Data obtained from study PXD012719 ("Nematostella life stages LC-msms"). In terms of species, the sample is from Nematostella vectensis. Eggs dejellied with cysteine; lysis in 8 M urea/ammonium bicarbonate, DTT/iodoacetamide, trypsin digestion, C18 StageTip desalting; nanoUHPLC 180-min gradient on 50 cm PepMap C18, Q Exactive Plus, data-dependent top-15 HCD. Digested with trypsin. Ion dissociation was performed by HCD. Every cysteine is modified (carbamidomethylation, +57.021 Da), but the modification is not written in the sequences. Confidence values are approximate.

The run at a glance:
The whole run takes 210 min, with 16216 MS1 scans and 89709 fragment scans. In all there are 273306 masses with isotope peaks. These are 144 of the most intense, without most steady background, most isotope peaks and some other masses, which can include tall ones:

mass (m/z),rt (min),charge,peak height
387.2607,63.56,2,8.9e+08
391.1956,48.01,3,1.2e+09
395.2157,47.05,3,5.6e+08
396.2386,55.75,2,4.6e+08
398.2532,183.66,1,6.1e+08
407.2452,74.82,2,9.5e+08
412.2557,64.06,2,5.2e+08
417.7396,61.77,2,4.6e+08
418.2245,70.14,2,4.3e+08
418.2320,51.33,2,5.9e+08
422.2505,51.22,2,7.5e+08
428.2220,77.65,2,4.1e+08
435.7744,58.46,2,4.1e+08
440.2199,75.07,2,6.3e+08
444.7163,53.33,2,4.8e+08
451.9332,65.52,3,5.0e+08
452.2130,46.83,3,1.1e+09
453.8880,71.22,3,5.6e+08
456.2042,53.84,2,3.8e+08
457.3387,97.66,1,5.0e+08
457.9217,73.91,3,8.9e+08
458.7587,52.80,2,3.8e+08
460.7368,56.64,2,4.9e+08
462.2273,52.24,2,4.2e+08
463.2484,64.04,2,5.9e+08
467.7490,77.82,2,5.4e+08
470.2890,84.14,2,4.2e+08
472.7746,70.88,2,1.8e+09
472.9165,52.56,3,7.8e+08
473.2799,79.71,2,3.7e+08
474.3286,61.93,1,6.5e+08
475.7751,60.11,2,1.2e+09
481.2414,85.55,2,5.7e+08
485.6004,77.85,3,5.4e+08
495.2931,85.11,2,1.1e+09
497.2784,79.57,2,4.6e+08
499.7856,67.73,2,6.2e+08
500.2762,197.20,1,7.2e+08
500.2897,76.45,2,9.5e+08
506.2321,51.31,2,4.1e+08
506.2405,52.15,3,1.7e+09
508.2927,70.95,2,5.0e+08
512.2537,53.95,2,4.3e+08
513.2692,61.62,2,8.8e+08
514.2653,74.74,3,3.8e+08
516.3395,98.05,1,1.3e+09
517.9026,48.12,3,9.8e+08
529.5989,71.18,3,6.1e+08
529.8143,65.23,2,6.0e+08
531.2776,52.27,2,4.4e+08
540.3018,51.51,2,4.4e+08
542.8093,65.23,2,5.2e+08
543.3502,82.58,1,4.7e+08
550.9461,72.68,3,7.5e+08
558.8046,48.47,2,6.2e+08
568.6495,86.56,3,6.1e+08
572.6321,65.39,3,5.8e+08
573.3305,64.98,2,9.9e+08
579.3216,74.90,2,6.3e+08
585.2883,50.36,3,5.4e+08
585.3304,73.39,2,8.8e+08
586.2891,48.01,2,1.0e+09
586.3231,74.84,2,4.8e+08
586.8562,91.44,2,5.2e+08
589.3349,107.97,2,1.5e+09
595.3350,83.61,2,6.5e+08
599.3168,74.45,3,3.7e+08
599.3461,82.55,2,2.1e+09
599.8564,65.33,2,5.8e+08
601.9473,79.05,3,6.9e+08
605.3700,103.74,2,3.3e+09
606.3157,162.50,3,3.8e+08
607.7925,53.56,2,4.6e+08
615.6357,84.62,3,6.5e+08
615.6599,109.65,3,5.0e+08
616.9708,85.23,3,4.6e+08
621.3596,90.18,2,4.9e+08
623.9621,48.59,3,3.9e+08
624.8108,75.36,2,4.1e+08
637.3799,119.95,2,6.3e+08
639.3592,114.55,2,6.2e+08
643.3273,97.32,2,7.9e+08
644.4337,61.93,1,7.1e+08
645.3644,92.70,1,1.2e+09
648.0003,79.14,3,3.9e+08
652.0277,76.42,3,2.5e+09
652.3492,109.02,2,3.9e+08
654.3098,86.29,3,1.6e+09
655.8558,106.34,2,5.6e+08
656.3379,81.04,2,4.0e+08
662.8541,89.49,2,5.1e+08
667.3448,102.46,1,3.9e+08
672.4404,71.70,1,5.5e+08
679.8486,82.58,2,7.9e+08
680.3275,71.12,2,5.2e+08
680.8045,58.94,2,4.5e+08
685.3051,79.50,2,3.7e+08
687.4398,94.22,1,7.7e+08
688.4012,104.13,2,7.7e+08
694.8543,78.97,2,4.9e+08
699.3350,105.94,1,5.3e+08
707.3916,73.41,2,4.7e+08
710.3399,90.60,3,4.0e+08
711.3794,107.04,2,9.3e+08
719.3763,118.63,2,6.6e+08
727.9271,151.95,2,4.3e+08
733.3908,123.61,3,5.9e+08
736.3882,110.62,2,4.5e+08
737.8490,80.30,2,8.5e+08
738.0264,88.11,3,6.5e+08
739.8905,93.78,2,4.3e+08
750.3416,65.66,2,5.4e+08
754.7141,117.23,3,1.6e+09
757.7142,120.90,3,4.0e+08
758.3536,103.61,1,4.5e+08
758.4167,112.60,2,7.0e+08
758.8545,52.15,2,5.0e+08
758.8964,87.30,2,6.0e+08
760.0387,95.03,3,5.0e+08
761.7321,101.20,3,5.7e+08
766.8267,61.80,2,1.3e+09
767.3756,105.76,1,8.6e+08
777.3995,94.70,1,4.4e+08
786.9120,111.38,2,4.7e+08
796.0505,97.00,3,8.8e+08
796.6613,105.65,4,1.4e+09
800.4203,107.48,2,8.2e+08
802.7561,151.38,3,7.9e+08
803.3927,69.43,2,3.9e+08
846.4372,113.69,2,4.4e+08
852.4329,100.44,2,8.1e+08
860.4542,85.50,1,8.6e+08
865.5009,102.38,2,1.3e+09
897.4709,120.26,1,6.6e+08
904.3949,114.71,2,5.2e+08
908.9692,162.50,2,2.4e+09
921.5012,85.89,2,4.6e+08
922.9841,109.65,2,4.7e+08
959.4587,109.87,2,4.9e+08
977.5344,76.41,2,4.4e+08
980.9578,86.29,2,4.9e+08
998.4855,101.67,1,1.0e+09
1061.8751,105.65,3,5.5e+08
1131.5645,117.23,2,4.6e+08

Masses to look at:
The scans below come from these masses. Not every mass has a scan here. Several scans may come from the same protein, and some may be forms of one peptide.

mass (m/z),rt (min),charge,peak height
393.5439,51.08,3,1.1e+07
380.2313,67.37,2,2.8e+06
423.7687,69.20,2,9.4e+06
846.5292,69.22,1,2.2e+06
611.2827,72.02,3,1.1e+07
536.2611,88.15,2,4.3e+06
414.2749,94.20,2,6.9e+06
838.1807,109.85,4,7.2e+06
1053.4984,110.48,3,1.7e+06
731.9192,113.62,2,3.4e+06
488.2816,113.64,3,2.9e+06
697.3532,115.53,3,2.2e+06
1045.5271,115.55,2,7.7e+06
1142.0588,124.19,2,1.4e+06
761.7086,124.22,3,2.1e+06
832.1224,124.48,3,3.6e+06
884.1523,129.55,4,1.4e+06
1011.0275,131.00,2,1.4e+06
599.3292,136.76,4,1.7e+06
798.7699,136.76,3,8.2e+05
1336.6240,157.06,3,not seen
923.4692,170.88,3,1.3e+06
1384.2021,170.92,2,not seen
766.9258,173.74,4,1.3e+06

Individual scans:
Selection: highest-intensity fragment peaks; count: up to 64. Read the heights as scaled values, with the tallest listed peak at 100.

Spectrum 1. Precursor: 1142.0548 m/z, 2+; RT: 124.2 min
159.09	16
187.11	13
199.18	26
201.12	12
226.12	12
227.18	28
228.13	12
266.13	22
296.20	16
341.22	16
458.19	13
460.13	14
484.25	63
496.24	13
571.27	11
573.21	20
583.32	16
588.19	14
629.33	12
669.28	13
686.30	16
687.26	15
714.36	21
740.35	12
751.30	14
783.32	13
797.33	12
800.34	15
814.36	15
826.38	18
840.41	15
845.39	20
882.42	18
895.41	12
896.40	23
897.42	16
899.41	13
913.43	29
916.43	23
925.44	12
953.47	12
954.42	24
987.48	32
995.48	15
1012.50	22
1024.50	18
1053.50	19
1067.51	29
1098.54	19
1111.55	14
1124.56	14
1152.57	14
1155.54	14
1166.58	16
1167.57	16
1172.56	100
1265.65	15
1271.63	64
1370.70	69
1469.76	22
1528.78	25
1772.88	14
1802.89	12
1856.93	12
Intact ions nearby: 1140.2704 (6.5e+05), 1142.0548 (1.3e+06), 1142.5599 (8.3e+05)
Best candidate: LLNDDDQVVVGQAAMMVHQLS
How sure: 0.99
Peak identities: y4 = 484.25, y5 = 583.32, y6 = 714.36, y8 = 916.43, y9 = 987.48, y11 = 1172.56, y12 = 1271.63, y13 = 1370.70, y14 = 1469.76, b2 = 227.18, b3 = 341.22, b5 = 571.27, b6 = 686.30, b7 = 814.36, b8 = 913.43, b9 = 1012.50, b10 = 1111.55, y2-18 = 201.12, y8-17 = 899.41, y11-17 = 1155.54, b6-17 = 669.28, b7-17 = 797.33, b8-18 = 895.41, b8-17 = 896.40, b9-17 = 995.48, a2 = 199.18, LN internal = 228.13, HQ internal = 266.13, LNDD internal = 458.19, NDDD internal = 460.13, MVHQ internal = 496.24

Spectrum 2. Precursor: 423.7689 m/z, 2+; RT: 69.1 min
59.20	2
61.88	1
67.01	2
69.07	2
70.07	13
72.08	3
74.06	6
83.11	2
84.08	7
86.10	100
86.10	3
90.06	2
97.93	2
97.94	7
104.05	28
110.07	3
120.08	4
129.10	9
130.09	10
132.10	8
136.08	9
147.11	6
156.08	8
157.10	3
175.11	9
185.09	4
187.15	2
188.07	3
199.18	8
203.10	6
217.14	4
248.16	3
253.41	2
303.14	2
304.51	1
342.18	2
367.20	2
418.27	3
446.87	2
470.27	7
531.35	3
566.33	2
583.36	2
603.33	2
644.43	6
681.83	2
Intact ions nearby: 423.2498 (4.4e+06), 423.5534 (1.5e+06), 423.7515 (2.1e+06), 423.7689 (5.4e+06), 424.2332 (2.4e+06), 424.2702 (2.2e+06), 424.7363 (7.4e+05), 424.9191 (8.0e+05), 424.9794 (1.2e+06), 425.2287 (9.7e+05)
Best candidate: TTLLGLTK
How sure: 0.99
Peak identities: y1 = 147.11, y2 = 248.16, y4 = 418.27, y5 = 531.35, y6 = 644.43, b2 = 203.10, y1-18 = 129.10, y1-17 = 130.09, b2-18 = 185.09, a1 = 74.06, a2 = 175.11, K-17 immonium = 84.08, L/I immonium = 86.10

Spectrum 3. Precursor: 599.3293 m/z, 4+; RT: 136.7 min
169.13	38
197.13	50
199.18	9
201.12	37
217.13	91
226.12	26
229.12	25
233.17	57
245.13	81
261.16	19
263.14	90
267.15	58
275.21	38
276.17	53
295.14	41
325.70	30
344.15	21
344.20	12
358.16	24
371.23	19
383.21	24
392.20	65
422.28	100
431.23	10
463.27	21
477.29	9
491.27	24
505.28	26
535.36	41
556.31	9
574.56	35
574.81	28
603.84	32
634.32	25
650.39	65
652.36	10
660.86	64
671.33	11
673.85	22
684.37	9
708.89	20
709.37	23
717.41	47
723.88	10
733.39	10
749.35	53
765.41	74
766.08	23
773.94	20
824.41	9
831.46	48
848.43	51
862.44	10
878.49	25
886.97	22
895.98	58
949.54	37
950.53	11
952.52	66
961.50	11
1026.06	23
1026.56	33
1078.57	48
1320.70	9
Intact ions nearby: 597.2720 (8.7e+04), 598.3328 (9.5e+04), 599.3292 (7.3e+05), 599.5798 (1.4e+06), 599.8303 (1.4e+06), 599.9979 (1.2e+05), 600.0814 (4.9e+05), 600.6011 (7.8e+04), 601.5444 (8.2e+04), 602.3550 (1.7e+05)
Best candidate: VPFFIEDLLNKEALDDIFKK
How sure: 0.99
Peak identities: y2 = 275.21, y3 = 422.28, y4 = 535.36, y5 = 650.39, y5(2+) = 325.70, y6 = 765.41, y6(2+) = 383.21, y7 = 878.49, y8 = 949.54, y9 = 1078.57, y10(2+) = 603.84, y11 = 1320.70, y11(2+) = 660.86, y12(2+) = 717.41, y13(2+) = 773.94, y14(2+) = 831.46, y15(2+) = 895.98, y16(2+) = 952.52, y17(2+) = 1026.06, y17(3+) = 684.37, y19(4+) = 574.56, b2 = 197.13, b3 = 344.20, b4 = 491.27, b6 = 733.39, b7 = 848.43, b8 = 961.50, y11-17(2+) = 652.36, y12-17(2+) = 708.89, y15-18(2+) = 886.97, a2 = 169.13, a4 = 463.27, DL-28 internal = 201.12, PF-28 internal = 217.13, DL internal = 229.12, FI-28 internal = 233.17, PF internal = 245.13, FI internal = 261.16, FF-28 internal = 267.15, FK internal = 276.17, FF internal = 295.14, LDD internal = 344.15, IED internal = 358.16, PFF internal = 392.20, PFFI internal = 505.28, PFFIE internal = 634.32, PFFIED internal = 749.35, y19(4+) 13C = 574.81, y17(2+) 13C = 1026.56

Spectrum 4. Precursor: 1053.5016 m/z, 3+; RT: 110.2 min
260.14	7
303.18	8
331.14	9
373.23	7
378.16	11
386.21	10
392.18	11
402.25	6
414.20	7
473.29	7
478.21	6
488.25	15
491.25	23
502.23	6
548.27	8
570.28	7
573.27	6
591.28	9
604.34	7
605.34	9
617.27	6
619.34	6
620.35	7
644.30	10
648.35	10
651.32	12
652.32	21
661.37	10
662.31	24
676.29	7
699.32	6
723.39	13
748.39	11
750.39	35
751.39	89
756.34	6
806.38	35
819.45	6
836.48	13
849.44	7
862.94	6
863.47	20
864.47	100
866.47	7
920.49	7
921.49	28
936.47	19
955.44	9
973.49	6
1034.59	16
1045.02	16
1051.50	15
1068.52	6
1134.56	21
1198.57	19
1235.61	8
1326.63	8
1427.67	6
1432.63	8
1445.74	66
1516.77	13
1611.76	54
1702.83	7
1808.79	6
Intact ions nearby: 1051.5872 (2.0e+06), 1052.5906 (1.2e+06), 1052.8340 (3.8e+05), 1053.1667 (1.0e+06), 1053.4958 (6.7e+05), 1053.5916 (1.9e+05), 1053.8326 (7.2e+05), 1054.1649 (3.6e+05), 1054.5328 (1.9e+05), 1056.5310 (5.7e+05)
Best candidate: QAMFPETLEEGAQIPSTQFDSTSSTAVQR selected as M+2
How sure: 0.99
Peak identities: y2 = 303.18, y3 = 402.25, y4 = 473.29, y6 = 661.37, y7 = 748.39, y8 = 849.44, y9 = 936.47, y10 = 1051.50, y11 = 1198.57, y12 = 1326.63, y13 = 1427.67, y15 = 1611.76, y15(2+) = 806.38, b3 = 331.14, b4 = 478.21, b13 = 1432.63, y11-17(2+) = 591.28, PSTQ internal = 414.20, PETLE internal = 570.28, PSTQFD internal = 676.29, PETLEE internal = 699.32

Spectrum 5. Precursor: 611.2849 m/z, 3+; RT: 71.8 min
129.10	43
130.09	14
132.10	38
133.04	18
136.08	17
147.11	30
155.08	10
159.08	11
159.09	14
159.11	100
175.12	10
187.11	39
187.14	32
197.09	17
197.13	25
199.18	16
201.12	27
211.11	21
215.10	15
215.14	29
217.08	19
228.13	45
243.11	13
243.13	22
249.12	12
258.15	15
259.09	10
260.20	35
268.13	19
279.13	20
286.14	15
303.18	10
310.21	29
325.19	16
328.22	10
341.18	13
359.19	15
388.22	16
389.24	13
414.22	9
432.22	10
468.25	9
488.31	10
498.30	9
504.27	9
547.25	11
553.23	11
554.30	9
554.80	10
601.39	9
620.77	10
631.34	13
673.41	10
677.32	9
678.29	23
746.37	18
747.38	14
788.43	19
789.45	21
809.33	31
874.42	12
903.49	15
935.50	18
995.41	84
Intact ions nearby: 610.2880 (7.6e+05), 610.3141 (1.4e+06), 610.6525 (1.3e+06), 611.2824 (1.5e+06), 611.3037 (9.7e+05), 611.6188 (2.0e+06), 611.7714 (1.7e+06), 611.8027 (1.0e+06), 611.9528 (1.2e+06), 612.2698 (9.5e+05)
Best candidate: no reliable match

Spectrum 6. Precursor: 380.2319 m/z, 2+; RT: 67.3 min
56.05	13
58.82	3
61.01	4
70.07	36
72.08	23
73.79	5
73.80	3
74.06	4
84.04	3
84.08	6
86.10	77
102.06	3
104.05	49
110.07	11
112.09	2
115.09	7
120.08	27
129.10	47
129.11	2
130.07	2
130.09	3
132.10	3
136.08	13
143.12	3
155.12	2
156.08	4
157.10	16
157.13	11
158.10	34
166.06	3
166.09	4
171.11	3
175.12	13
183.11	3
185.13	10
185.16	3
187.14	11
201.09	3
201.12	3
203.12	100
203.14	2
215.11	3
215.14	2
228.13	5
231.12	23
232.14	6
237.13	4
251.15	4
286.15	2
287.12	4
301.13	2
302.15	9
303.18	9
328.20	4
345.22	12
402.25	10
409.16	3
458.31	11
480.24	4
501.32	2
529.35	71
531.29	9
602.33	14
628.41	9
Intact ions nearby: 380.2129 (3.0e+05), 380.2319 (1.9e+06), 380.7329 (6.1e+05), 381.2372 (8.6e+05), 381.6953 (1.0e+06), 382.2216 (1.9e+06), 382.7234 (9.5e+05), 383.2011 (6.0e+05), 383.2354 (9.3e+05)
Best candidate: MVALLGR
How sure: 0.99
Peak identities: y1 = 175.12, y2 = 232.14, y3 = 345.22, y4 = 458.31, y5 = 529.35, y6 = 628.41, b2 = 231.12, b3 = 302.15, y2-17 = 215.11, y3-17 = 328.20, a2 = 203.12, VA-28 internal = 143.12, AL-28 internal = 157.13, VA internal = 171.11, AL internal = 185.13, V immonium = 72.08, L/I immonium = 86.10, M immonium = 104.05, R-17 immonium = 112.09, R immonium = 129.11

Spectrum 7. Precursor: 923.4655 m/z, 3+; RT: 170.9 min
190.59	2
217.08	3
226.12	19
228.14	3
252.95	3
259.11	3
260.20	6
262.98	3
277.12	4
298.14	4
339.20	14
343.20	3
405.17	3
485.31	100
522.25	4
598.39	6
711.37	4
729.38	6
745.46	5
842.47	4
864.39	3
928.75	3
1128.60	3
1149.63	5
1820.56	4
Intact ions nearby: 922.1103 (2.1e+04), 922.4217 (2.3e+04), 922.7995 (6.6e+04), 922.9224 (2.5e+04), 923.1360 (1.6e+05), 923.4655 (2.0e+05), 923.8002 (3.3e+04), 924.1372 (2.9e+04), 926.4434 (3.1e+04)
Best candidate: TLQATDVISALEDMEFEQFIPQLK selected as M+2
How sure: 0.85
Next best: something else, probability 0.15
Peak identities: y2 = 260.20, y4 = 485.31, y5 = 598.39, y6 = 745.46, y9 = 1149.63, b3 = 343.20, b7 = 729.38, b8 = 842.47, b7-18 = 711.37, TD internal = 217.08, PQ internal = 226.12, EF-18 internal = 259.11, EF internal = 277.12, IPQ internal = 339.20

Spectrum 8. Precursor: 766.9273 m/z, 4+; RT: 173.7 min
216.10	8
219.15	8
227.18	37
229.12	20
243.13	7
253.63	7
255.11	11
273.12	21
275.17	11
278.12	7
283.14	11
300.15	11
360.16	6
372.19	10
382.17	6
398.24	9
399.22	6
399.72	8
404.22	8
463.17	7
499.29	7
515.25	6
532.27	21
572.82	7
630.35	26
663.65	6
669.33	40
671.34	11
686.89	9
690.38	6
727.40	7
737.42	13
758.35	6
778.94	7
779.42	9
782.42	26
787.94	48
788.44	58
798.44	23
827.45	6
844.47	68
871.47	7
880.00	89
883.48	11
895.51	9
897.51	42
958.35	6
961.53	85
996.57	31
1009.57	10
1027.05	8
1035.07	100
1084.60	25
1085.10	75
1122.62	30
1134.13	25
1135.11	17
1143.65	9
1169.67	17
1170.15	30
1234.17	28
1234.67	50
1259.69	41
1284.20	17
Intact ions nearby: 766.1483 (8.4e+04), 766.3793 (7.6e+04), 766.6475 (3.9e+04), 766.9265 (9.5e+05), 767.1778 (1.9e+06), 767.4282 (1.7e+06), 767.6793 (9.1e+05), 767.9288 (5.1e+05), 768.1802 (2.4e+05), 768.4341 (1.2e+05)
Best candidate: LLGSQVEAVVFYAITTLHNLLLHQEGAK
How sure: 0.99
Peak identities: y3 = 275.17, y4 = 404.22, y5 = 532.27, y6 = 669.33, y7 = 782.42, y8 = 895.51, y10 = 1122.62, y11 = 1259.69, y11(2+) = 630.35, y12(2+) = 686.89, y13(2+) = 737.42, y14(2+) = 787.94, y15(2+) = 844.47, y16(2+) = 880.00, y17(2+) = 961.53, y18(2+) = 1035.07, y18(3+) = 690.38, y19(2+) = 1084.60, y20(2+) = 1134.13, y22(2+) = 1234.17, b2 = 227.18, b5 = 499.29, b7 = 727.40, b8 = 798.44, b9 = 897.51, b10 = 996.57, b11 = 1143.65, y5-17 = 515.25, y14-18(2+) = 778.94, y14-17(2+) = 779.42, y16-17(2+) = 871.47, SQ internal = 216.10, VE internal = 229.12, GSQ-18 internal = 255.11, GSQ internal = 273.12, VEA internal = 300.15, GSQV internal = 372.19, FYA internal = 382.17, y14(2+) 13C = 788.44, y22(2+) 13C = 1234.67

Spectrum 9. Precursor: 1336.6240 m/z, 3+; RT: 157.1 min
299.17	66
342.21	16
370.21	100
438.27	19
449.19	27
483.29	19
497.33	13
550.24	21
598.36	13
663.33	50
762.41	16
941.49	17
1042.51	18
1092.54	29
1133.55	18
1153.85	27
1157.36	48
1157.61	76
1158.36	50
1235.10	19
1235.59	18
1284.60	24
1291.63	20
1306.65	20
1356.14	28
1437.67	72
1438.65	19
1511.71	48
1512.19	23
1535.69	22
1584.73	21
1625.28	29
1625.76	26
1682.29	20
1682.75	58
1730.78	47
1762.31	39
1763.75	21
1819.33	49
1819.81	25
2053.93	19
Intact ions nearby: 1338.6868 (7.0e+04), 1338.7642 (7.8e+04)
Best candidate: ALNALCNDLM[Oxidation]YELSDALDAFEADKN[Deamidated]VGCIVLTGCGR selected as M+2
How sure: 0.90
Peak identities: y4 = 449.19, y5 = 550.24, y6 = 663.33, y10 = 1092.54, y12 = 1306.65, y24(2+) = 1291.63, y25(2+) = 1356.14, y26(2+) = 1437.67, y30(2+) = 1682.29, y31(2+) = 1762.31, b3 = 299.17, b4 = 370.21, b5 = 483.29

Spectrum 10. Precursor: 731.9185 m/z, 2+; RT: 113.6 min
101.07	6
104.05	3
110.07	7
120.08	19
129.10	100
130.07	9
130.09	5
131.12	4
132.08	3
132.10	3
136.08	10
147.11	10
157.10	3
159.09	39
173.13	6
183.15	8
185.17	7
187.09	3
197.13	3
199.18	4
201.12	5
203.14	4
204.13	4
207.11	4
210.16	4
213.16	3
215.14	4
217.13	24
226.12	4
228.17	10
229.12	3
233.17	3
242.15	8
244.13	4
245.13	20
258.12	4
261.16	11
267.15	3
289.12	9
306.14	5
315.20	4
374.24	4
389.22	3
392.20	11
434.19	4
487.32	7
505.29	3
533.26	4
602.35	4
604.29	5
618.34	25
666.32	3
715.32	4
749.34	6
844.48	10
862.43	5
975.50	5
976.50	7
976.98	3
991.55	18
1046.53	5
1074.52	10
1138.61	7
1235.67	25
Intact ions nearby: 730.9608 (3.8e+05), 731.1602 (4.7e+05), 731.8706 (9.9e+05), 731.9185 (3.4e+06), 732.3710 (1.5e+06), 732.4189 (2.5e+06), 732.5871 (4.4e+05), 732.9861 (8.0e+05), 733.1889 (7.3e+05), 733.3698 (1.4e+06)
Best candidate: KVPFFIEDLLNK
How sure: 0.99
Peak identities: y1 = 147.11, y2 = 261.16, y3 = 374.24, y4 = 487.32, y5 = 602.35, y7 = 844.48, y8 = 991.55, y9 = 1138.61, y10 = 1235.67, y10(2+) = 618.34, b2 = 228.17, y1-18 = 129.10, y1-17 = 130.09, y2-17 = 244.13, b2-18 = 210.16, PFF internal = 392.20, F immonium = 120.08

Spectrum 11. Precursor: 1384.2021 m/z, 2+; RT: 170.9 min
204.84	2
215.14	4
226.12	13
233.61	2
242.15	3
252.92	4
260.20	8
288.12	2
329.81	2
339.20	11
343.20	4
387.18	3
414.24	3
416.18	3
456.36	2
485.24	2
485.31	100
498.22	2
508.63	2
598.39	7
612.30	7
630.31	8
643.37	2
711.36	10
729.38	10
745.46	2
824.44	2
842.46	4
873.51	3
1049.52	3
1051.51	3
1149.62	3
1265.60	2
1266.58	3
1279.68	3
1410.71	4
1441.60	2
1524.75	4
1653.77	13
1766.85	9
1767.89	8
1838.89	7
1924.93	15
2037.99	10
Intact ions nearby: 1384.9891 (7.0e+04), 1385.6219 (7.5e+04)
Best candidate: TLQATDVISALEDMEFEQFIPQLK selected as M+1
How sure: 0.99
Peak identities: y2 = 260.20, y4 = 485.31, y5 = 598.39, y6 = 745.46, y7 = 873.51, y9 = 1149.62, y12 = 1524.75, y13 = 1653.77, y14 = 1766.85, y16 = 1924.93, y17 = 2037.99, b2 = 215.14, b3 = 343.20, b4 = 414.24, b6 = 630.31, b7 = 729.38, b8 = 842.46, b6-18 = 612.30, b7-18 = 711.36, b8-18 = 824.44, PQ internal = 226.12, LQ internal = 242.15, ATD internal = 288.12, IPQ internal = 339.20, ATDV internal = 387.18, QATD internal = 416.18

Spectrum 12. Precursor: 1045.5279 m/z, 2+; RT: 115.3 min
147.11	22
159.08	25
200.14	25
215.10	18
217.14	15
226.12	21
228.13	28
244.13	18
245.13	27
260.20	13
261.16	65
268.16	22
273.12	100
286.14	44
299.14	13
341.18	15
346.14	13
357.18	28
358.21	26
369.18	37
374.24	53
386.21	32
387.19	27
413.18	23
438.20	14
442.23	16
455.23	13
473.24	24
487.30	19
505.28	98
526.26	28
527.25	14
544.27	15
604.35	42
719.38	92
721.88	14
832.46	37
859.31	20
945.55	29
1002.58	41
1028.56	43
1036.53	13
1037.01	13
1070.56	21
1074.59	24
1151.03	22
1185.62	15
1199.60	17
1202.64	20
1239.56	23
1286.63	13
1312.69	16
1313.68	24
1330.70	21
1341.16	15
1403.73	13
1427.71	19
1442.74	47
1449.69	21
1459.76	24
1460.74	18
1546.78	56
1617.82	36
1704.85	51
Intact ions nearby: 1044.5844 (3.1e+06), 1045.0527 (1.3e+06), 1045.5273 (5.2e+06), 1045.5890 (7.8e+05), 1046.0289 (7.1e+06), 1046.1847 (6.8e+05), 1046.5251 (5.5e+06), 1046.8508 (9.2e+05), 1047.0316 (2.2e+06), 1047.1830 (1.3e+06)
Best candidate: [Acetyl]-VSTGYLDIEGSKEAIFYR
How sure: 0.90
Peak identities: y9 = 1070.56, y10 = 1199.60, y11 = 1312.69, y12 = 1427.71, b4 = 387.19, b4-18 = 369.18, precursor-18(2+) = 1036.53, precursor-17(2+) = 1037.01

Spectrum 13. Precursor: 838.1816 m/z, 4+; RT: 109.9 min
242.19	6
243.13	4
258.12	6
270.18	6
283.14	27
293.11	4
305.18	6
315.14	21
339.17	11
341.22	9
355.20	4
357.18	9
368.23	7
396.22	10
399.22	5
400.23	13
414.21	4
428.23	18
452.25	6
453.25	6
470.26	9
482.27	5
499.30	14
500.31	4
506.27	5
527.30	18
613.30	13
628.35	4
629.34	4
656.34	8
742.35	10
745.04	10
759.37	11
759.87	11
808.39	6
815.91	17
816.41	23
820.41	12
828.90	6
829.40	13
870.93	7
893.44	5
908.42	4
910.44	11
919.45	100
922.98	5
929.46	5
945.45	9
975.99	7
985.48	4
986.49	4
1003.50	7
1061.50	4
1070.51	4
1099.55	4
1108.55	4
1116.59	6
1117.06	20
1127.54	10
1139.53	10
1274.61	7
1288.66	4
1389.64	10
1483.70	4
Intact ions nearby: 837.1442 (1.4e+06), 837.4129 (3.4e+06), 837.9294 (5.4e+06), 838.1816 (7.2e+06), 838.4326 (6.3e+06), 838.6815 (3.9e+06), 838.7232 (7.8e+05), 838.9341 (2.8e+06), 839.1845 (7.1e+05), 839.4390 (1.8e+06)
Best candidate: EINLFTEVGLPNALPTGVSSAVGHHSNTPAYR selected as M+1
How sure: 0.90
Peak identities: y4 = 506.27, y7 = 808.39, y8 = 945.45, y10 = 1139.53, y14 = 1483.70, y14(2+) = 742.35, y16(2+) = 820.41, y17(2+) = 870.93, y18(2+) = 919.45, y18(3+) = 613.30, y19(2+) = 975.99, y22(2+) = 1117.06, y22(3+) = 745.04, b2 = 243.13, b3 = 357.18, b4 = 470.26, b9 = 1003.50, b10 = 1116.59, y18-18(2+) = 910.44, y22-17(2+) = 1108.55, b3-18 = 339.17, b4-18 = 452.25, b7-18 = 829.40, b8-17 = 929.46, VGL internal = 270.18, PNA internal = 283.14, INL internal = 341.22, PTGV internal = 355.20, LPNA internal = 396.22, EVGL internal = 399.22

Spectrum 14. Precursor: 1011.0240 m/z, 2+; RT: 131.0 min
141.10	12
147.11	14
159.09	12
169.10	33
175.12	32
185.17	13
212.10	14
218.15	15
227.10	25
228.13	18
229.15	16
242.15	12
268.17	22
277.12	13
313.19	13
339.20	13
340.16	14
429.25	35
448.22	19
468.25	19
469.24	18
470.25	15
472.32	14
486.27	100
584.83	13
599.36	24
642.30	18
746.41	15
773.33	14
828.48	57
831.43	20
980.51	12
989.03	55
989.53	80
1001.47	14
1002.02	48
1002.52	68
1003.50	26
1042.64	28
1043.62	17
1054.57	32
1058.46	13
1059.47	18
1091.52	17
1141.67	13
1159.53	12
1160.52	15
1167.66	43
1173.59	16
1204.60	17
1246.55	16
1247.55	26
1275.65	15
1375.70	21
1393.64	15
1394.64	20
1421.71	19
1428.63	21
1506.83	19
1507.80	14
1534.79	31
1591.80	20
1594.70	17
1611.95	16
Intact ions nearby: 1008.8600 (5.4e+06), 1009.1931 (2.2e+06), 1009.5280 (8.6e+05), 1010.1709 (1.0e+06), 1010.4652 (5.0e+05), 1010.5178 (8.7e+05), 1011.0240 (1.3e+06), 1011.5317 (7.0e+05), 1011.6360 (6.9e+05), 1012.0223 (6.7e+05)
Best candidate: LAQVYEILMEGTAEIGQR
How sure: 0.90
Peak identities: y1 = 175.12, y8 = 831.43, y10 = 1091.52, y11 = 1204.60, b10-17 = 1173.59, precursor-18(2+) = 1002.02, precursor-17(2+) = 1002.52

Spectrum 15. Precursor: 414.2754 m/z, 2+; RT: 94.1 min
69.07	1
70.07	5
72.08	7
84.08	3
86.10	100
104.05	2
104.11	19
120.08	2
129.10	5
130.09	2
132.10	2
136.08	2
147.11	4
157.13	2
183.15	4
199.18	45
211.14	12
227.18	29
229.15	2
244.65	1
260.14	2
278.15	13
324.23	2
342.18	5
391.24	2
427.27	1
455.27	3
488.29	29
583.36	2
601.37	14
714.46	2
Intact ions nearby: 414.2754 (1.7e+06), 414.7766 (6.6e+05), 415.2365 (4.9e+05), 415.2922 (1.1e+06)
Best candidate: LLIPLMK
How sure: 0.99
Peak identities: y1 = 147.11, y2 = 278.15, y3 = 391.24, y4 = 488.29, y4(2+) = 244.65, y5 = 601.37, y6 = 714.46, b2 = 227.18, y1-18 = 129.10, y1-17 = 130.09, y2-18 = 260.14, a2 = 199.18, IP-28 internal = 183.15, IP internal = 211.14, LIP internal = 324.23, PLM internal = 342.18, IPLM internal = 455.27, P immonium = 70.07, K-17 immonium = 84.08, L/I immonium = 86.10, M immonium = 104.05

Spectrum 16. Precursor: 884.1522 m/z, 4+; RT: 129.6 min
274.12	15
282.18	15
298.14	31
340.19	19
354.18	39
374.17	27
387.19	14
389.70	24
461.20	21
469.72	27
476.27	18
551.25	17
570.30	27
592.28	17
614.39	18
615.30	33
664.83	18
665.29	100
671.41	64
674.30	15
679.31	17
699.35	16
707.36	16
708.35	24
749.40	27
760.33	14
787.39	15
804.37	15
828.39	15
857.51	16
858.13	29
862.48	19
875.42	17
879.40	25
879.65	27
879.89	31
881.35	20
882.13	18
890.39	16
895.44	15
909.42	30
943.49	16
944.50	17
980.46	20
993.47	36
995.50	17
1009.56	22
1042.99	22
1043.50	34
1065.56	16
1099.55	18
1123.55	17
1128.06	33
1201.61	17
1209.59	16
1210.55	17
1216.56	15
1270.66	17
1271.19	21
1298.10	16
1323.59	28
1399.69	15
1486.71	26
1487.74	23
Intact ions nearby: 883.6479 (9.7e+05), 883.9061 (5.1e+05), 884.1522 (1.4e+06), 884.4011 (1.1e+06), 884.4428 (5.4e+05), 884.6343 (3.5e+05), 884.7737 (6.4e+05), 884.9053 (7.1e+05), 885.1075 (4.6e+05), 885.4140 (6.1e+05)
Best candidate: RIDGAGHACYMN[Deamidated]NTAEFHSYLEEFLESLEK selected as M+1
How sure: 0.40
Next best: RIDGAGHACYMNN[Deamidated]TAEFHSYLEEFLESLEK selected as M+1, probability 0.40; RIDGAGHACYMNNTAEFHSYLEEFLESLEK selected as M+2, probability 0.10
Deamidation and a 13C precursor both add about 1 Da.
Peak identities, assuming the first: y4 = 476.27, y9 = 1123.55, y11 = 1399.69, y12 = 1486.71, y20(2+) = 1216.56, y21(2+) = 1298.10, b6 = 570.30, b7 = 707.36, b7(2+) = 354.18, b8(2+) = 389.70, b9(2+) = 469.72, b10(2+) = 551.25, b9-17(2+) = 461.20, precursor-18(4+) = 879.40, precursor-17(4+) = 879.65, precursor-17(4+) 13C = 879.89

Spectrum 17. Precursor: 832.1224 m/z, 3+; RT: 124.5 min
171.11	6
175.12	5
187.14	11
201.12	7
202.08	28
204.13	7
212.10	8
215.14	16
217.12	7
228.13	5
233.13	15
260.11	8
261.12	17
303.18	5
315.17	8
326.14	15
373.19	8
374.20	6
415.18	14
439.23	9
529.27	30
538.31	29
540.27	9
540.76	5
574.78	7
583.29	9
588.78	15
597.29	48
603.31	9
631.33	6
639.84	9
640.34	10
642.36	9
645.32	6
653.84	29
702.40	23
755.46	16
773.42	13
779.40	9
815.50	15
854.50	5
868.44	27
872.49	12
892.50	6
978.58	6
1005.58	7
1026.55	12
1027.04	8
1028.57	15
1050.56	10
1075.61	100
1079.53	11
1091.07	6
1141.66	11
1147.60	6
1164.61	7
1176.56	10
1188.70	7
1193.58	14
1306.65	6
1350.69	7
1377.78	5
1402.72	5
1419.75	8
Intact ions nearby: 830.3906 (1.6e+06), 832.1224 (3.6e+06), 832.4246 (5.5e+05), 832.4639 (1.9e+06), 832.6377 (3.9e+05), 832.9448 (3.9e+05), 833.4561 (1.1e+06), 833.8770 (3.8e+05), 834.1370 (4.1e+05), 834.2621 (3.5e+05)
Best candidate: IGEDPKDIPNNLLPYITQVAVGK
How sure: 0.90
Peak identities: y2 = 204.13, y8 = 815.50, y10 = 1075.61, y10(2+) = 538.31, y11 = 1188.70, b2 = 171.11, b4 = 415.18, b8 = 868.44, b10 = 1079.53, b10(2+) = 540.27, b11 = 1193.58, b11(2+) = 597.29, b12 = 1306.65, b12(2+) = 653.84, b13 = 1419.75, b11-17 = 1176.56, b11-17(2+) = 588.78, b12-17(2+) = 645.32, b13-17 = 1402.72, IT-28 internal = 187.14, PN internal = 212.10, IT internal = 215.14, NL internal = 228.13, PY-28 internal = 233.13, PY internal = 261.12, PNN internal = 326.14, IPNN internal = 439.23, PYITQ internal = 603.31

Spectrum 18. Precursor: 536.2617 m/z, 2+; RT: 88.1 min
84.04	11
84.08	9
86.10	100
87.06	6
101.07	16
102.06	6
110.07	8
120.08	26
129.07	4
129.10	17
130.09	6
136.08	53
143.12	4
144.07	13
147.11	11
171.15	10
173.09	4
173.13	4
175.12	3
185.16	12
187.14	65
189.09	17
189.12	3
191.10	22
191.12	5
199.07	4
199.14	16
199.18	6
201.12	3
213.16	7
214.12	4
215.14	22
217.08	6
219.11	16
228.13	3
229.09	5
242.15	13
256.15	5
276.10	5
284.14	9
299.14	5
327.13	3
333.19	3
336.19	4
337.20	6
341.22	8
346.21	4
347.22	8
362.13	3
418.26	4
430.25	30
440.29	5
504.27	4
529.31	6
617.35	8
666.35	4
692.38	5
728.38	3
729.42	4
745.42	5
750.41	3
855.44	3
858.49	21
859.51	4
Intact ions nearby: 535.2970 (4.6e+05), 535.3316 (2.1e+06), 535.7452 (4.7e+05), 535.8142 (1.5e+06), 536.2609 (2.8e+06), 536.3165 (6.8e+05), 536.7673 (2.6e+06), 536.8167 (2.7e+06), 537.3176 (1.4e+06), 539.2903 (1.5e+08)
Best candidate: DTYYVPWK
How sure: 0.99
Peak identities: y1 = 147.11, y2 = 333.19, y3 = 430.25, y4 = 529.31, y5 = 692.38, y6 = 855.44, b2 = 217.08, y1-18 = 129.10, y1-17 = 130.09, b2-18 = 199.07, b3-18 = 362.13, a2 = 189.09, K-17 immonium = 84.08, Y immonium = 136.08

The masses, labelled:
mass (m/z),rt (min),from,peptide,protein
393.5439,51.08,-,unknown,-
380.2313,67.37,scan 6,MVALLGR,Armadillo segment polarity protein (A7SKL8)
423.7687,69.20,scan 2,TTLLGLTK,Dehydrogenase/reductase SDR family member 4 (A7STD1)
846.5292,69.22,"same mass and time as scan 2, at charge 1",TTLLGLTK,Dehydrogenase/reductase SDR family member 4 (A7STD1)
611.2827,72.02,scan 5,unknown,-
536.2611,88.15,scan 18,DTYYVPWK,NADH dehydrogenase [ubiquinone] 1 beta subcomplex subunit 7 (A7RTS0)
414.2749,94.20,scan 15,LLIPLMK,NADH dehydrogenase [ubiquinone] 1 beta subcomplex subunit 7 (A7RTS0)
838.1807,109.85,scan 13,EINLFTEVGLPNALPTGVSSAVGHHSNTPAYR selected as M+1,VWFC domain-containing protein (A7SC95)
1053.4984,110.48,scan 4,QAMFPETLEEGAQIPSTQFDSTSSTAVQR selected as M+2,Armadillo segment polarity protein (A7SKL8)
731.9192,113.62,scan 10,KVPFFIEDLLNK,UDP-glucose 4-epimerase (A7RFA6)
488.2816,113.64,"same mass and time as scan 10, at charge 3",KVPFFIEDLLNK,UDP-glucose 4-epimerase (A7RFA6)
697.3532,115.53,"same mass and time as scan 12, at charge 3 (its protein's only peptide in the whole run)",[Acetyl]-VSTGYLDIEGSKEAIFYR,Protein ABHD14A (A7SQ73) (rests on one peptide)
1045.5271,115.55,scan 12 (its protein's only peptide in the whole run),[Acetyl]-VSTGYLDIEGSKEAIFYR,Protein ABHD14A (A7SQ73) (rests on one peptide)
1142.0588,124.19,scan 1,LLNDDDQVVVGQAAMMVHQLS,Armadillo segment polarity protein (A7SKL8)
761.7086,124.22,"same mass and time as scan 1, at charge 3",LLNDDDQVVVGQAAMMVHQLS,Armadillo segment polarity protein (A7SKL8)
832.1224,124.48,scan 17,IGEDPKDIPNNLLPYITQVAVGK,UDP-glucose 4-epimerase (A7RFA6)
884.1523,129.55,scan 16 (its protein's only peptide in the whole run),RIDGAGHACYMN[Deamidated]NTAEFHSYLEEFLESLEK selected as M+1 (uncertain),Protein ABHD14A (A7SQ73) (rests on one peptide)
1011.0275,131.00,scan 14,LAQVYEILMEGTAEIGQR,VWFC domain-containing protein (A7SC95)
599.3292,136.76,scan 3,VPFFIEDLLNKEALDDIFKK,UDP-glucose 4-epimerase (A7RFA6)
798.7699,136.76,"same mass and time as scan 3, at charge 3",VPFFIEDLLNKEALDDIFKK,UDP-glucose 4-epimerase (A7RFA6)
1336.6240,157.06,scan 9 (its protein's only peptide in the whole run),ALNALCNDLM[Oxidation]YELSDALDAFEADKN[Deamidated]VGCIVLTGCGR selected as M+2,"Enoyl-CoA hydratase, mitochondrial (A7S886) (rests on one peptide)"
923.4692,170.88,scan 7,TLQATDVISALEDMEFEQFIPQLK selected as M+2,DNA polymerase epsilon subunit 3 (A7SG28)
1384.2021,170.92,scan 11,TLQATDVISALEDMEFEQFIPQLK selected as M+1,DNA polymerase epsilon subunit 3 (A7SG28)
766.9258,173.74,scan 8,LLGSQVEAVVFYAITTLHNLLLHQEGAK,Armadillo segment polarity protein (A7SKL8)

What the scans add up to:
- Scans 1, 4, 6 and 8: 4 peptides of Armadillo segment polarity protein (NEMVEDRAFT_v1g121854, A7SKL8). These scans cover residues 82-110, 145-165, 229-256 and 268-274 of its 298 residues.
- Scans 3, 10 and 17: 3 peptides of UDP-glucose 4-epimerase (NEMVEDRAFT_v1g237812, A7RFA6). These scans cover residues 55-75 and 193-215 of its 345 residues.
- Scans 12 and 16: 2 peptides of Protein ABHD14A (NEMVEDRAFT_v1g173117, A7SQ73). These scans cover residues 2-19 and 177-206 of its 212 residues.
- Scans 13 and 14: 2 peptides of VWFC domain-containing protein (NEMVEDRAFT_v1g244261, A7SC95). These scans cover residues 27-58 and 203-220 of its 569 residues.
- Scans 15 and 18: 2 peptides of NADH dehydrogenase [ubiquinone] 1 beta subcomplex subunit 7 (NEMVEDRAFT_v1g232250, A7RTS0). These scans cover residues 31-37 and 41-48 of its 82 residues.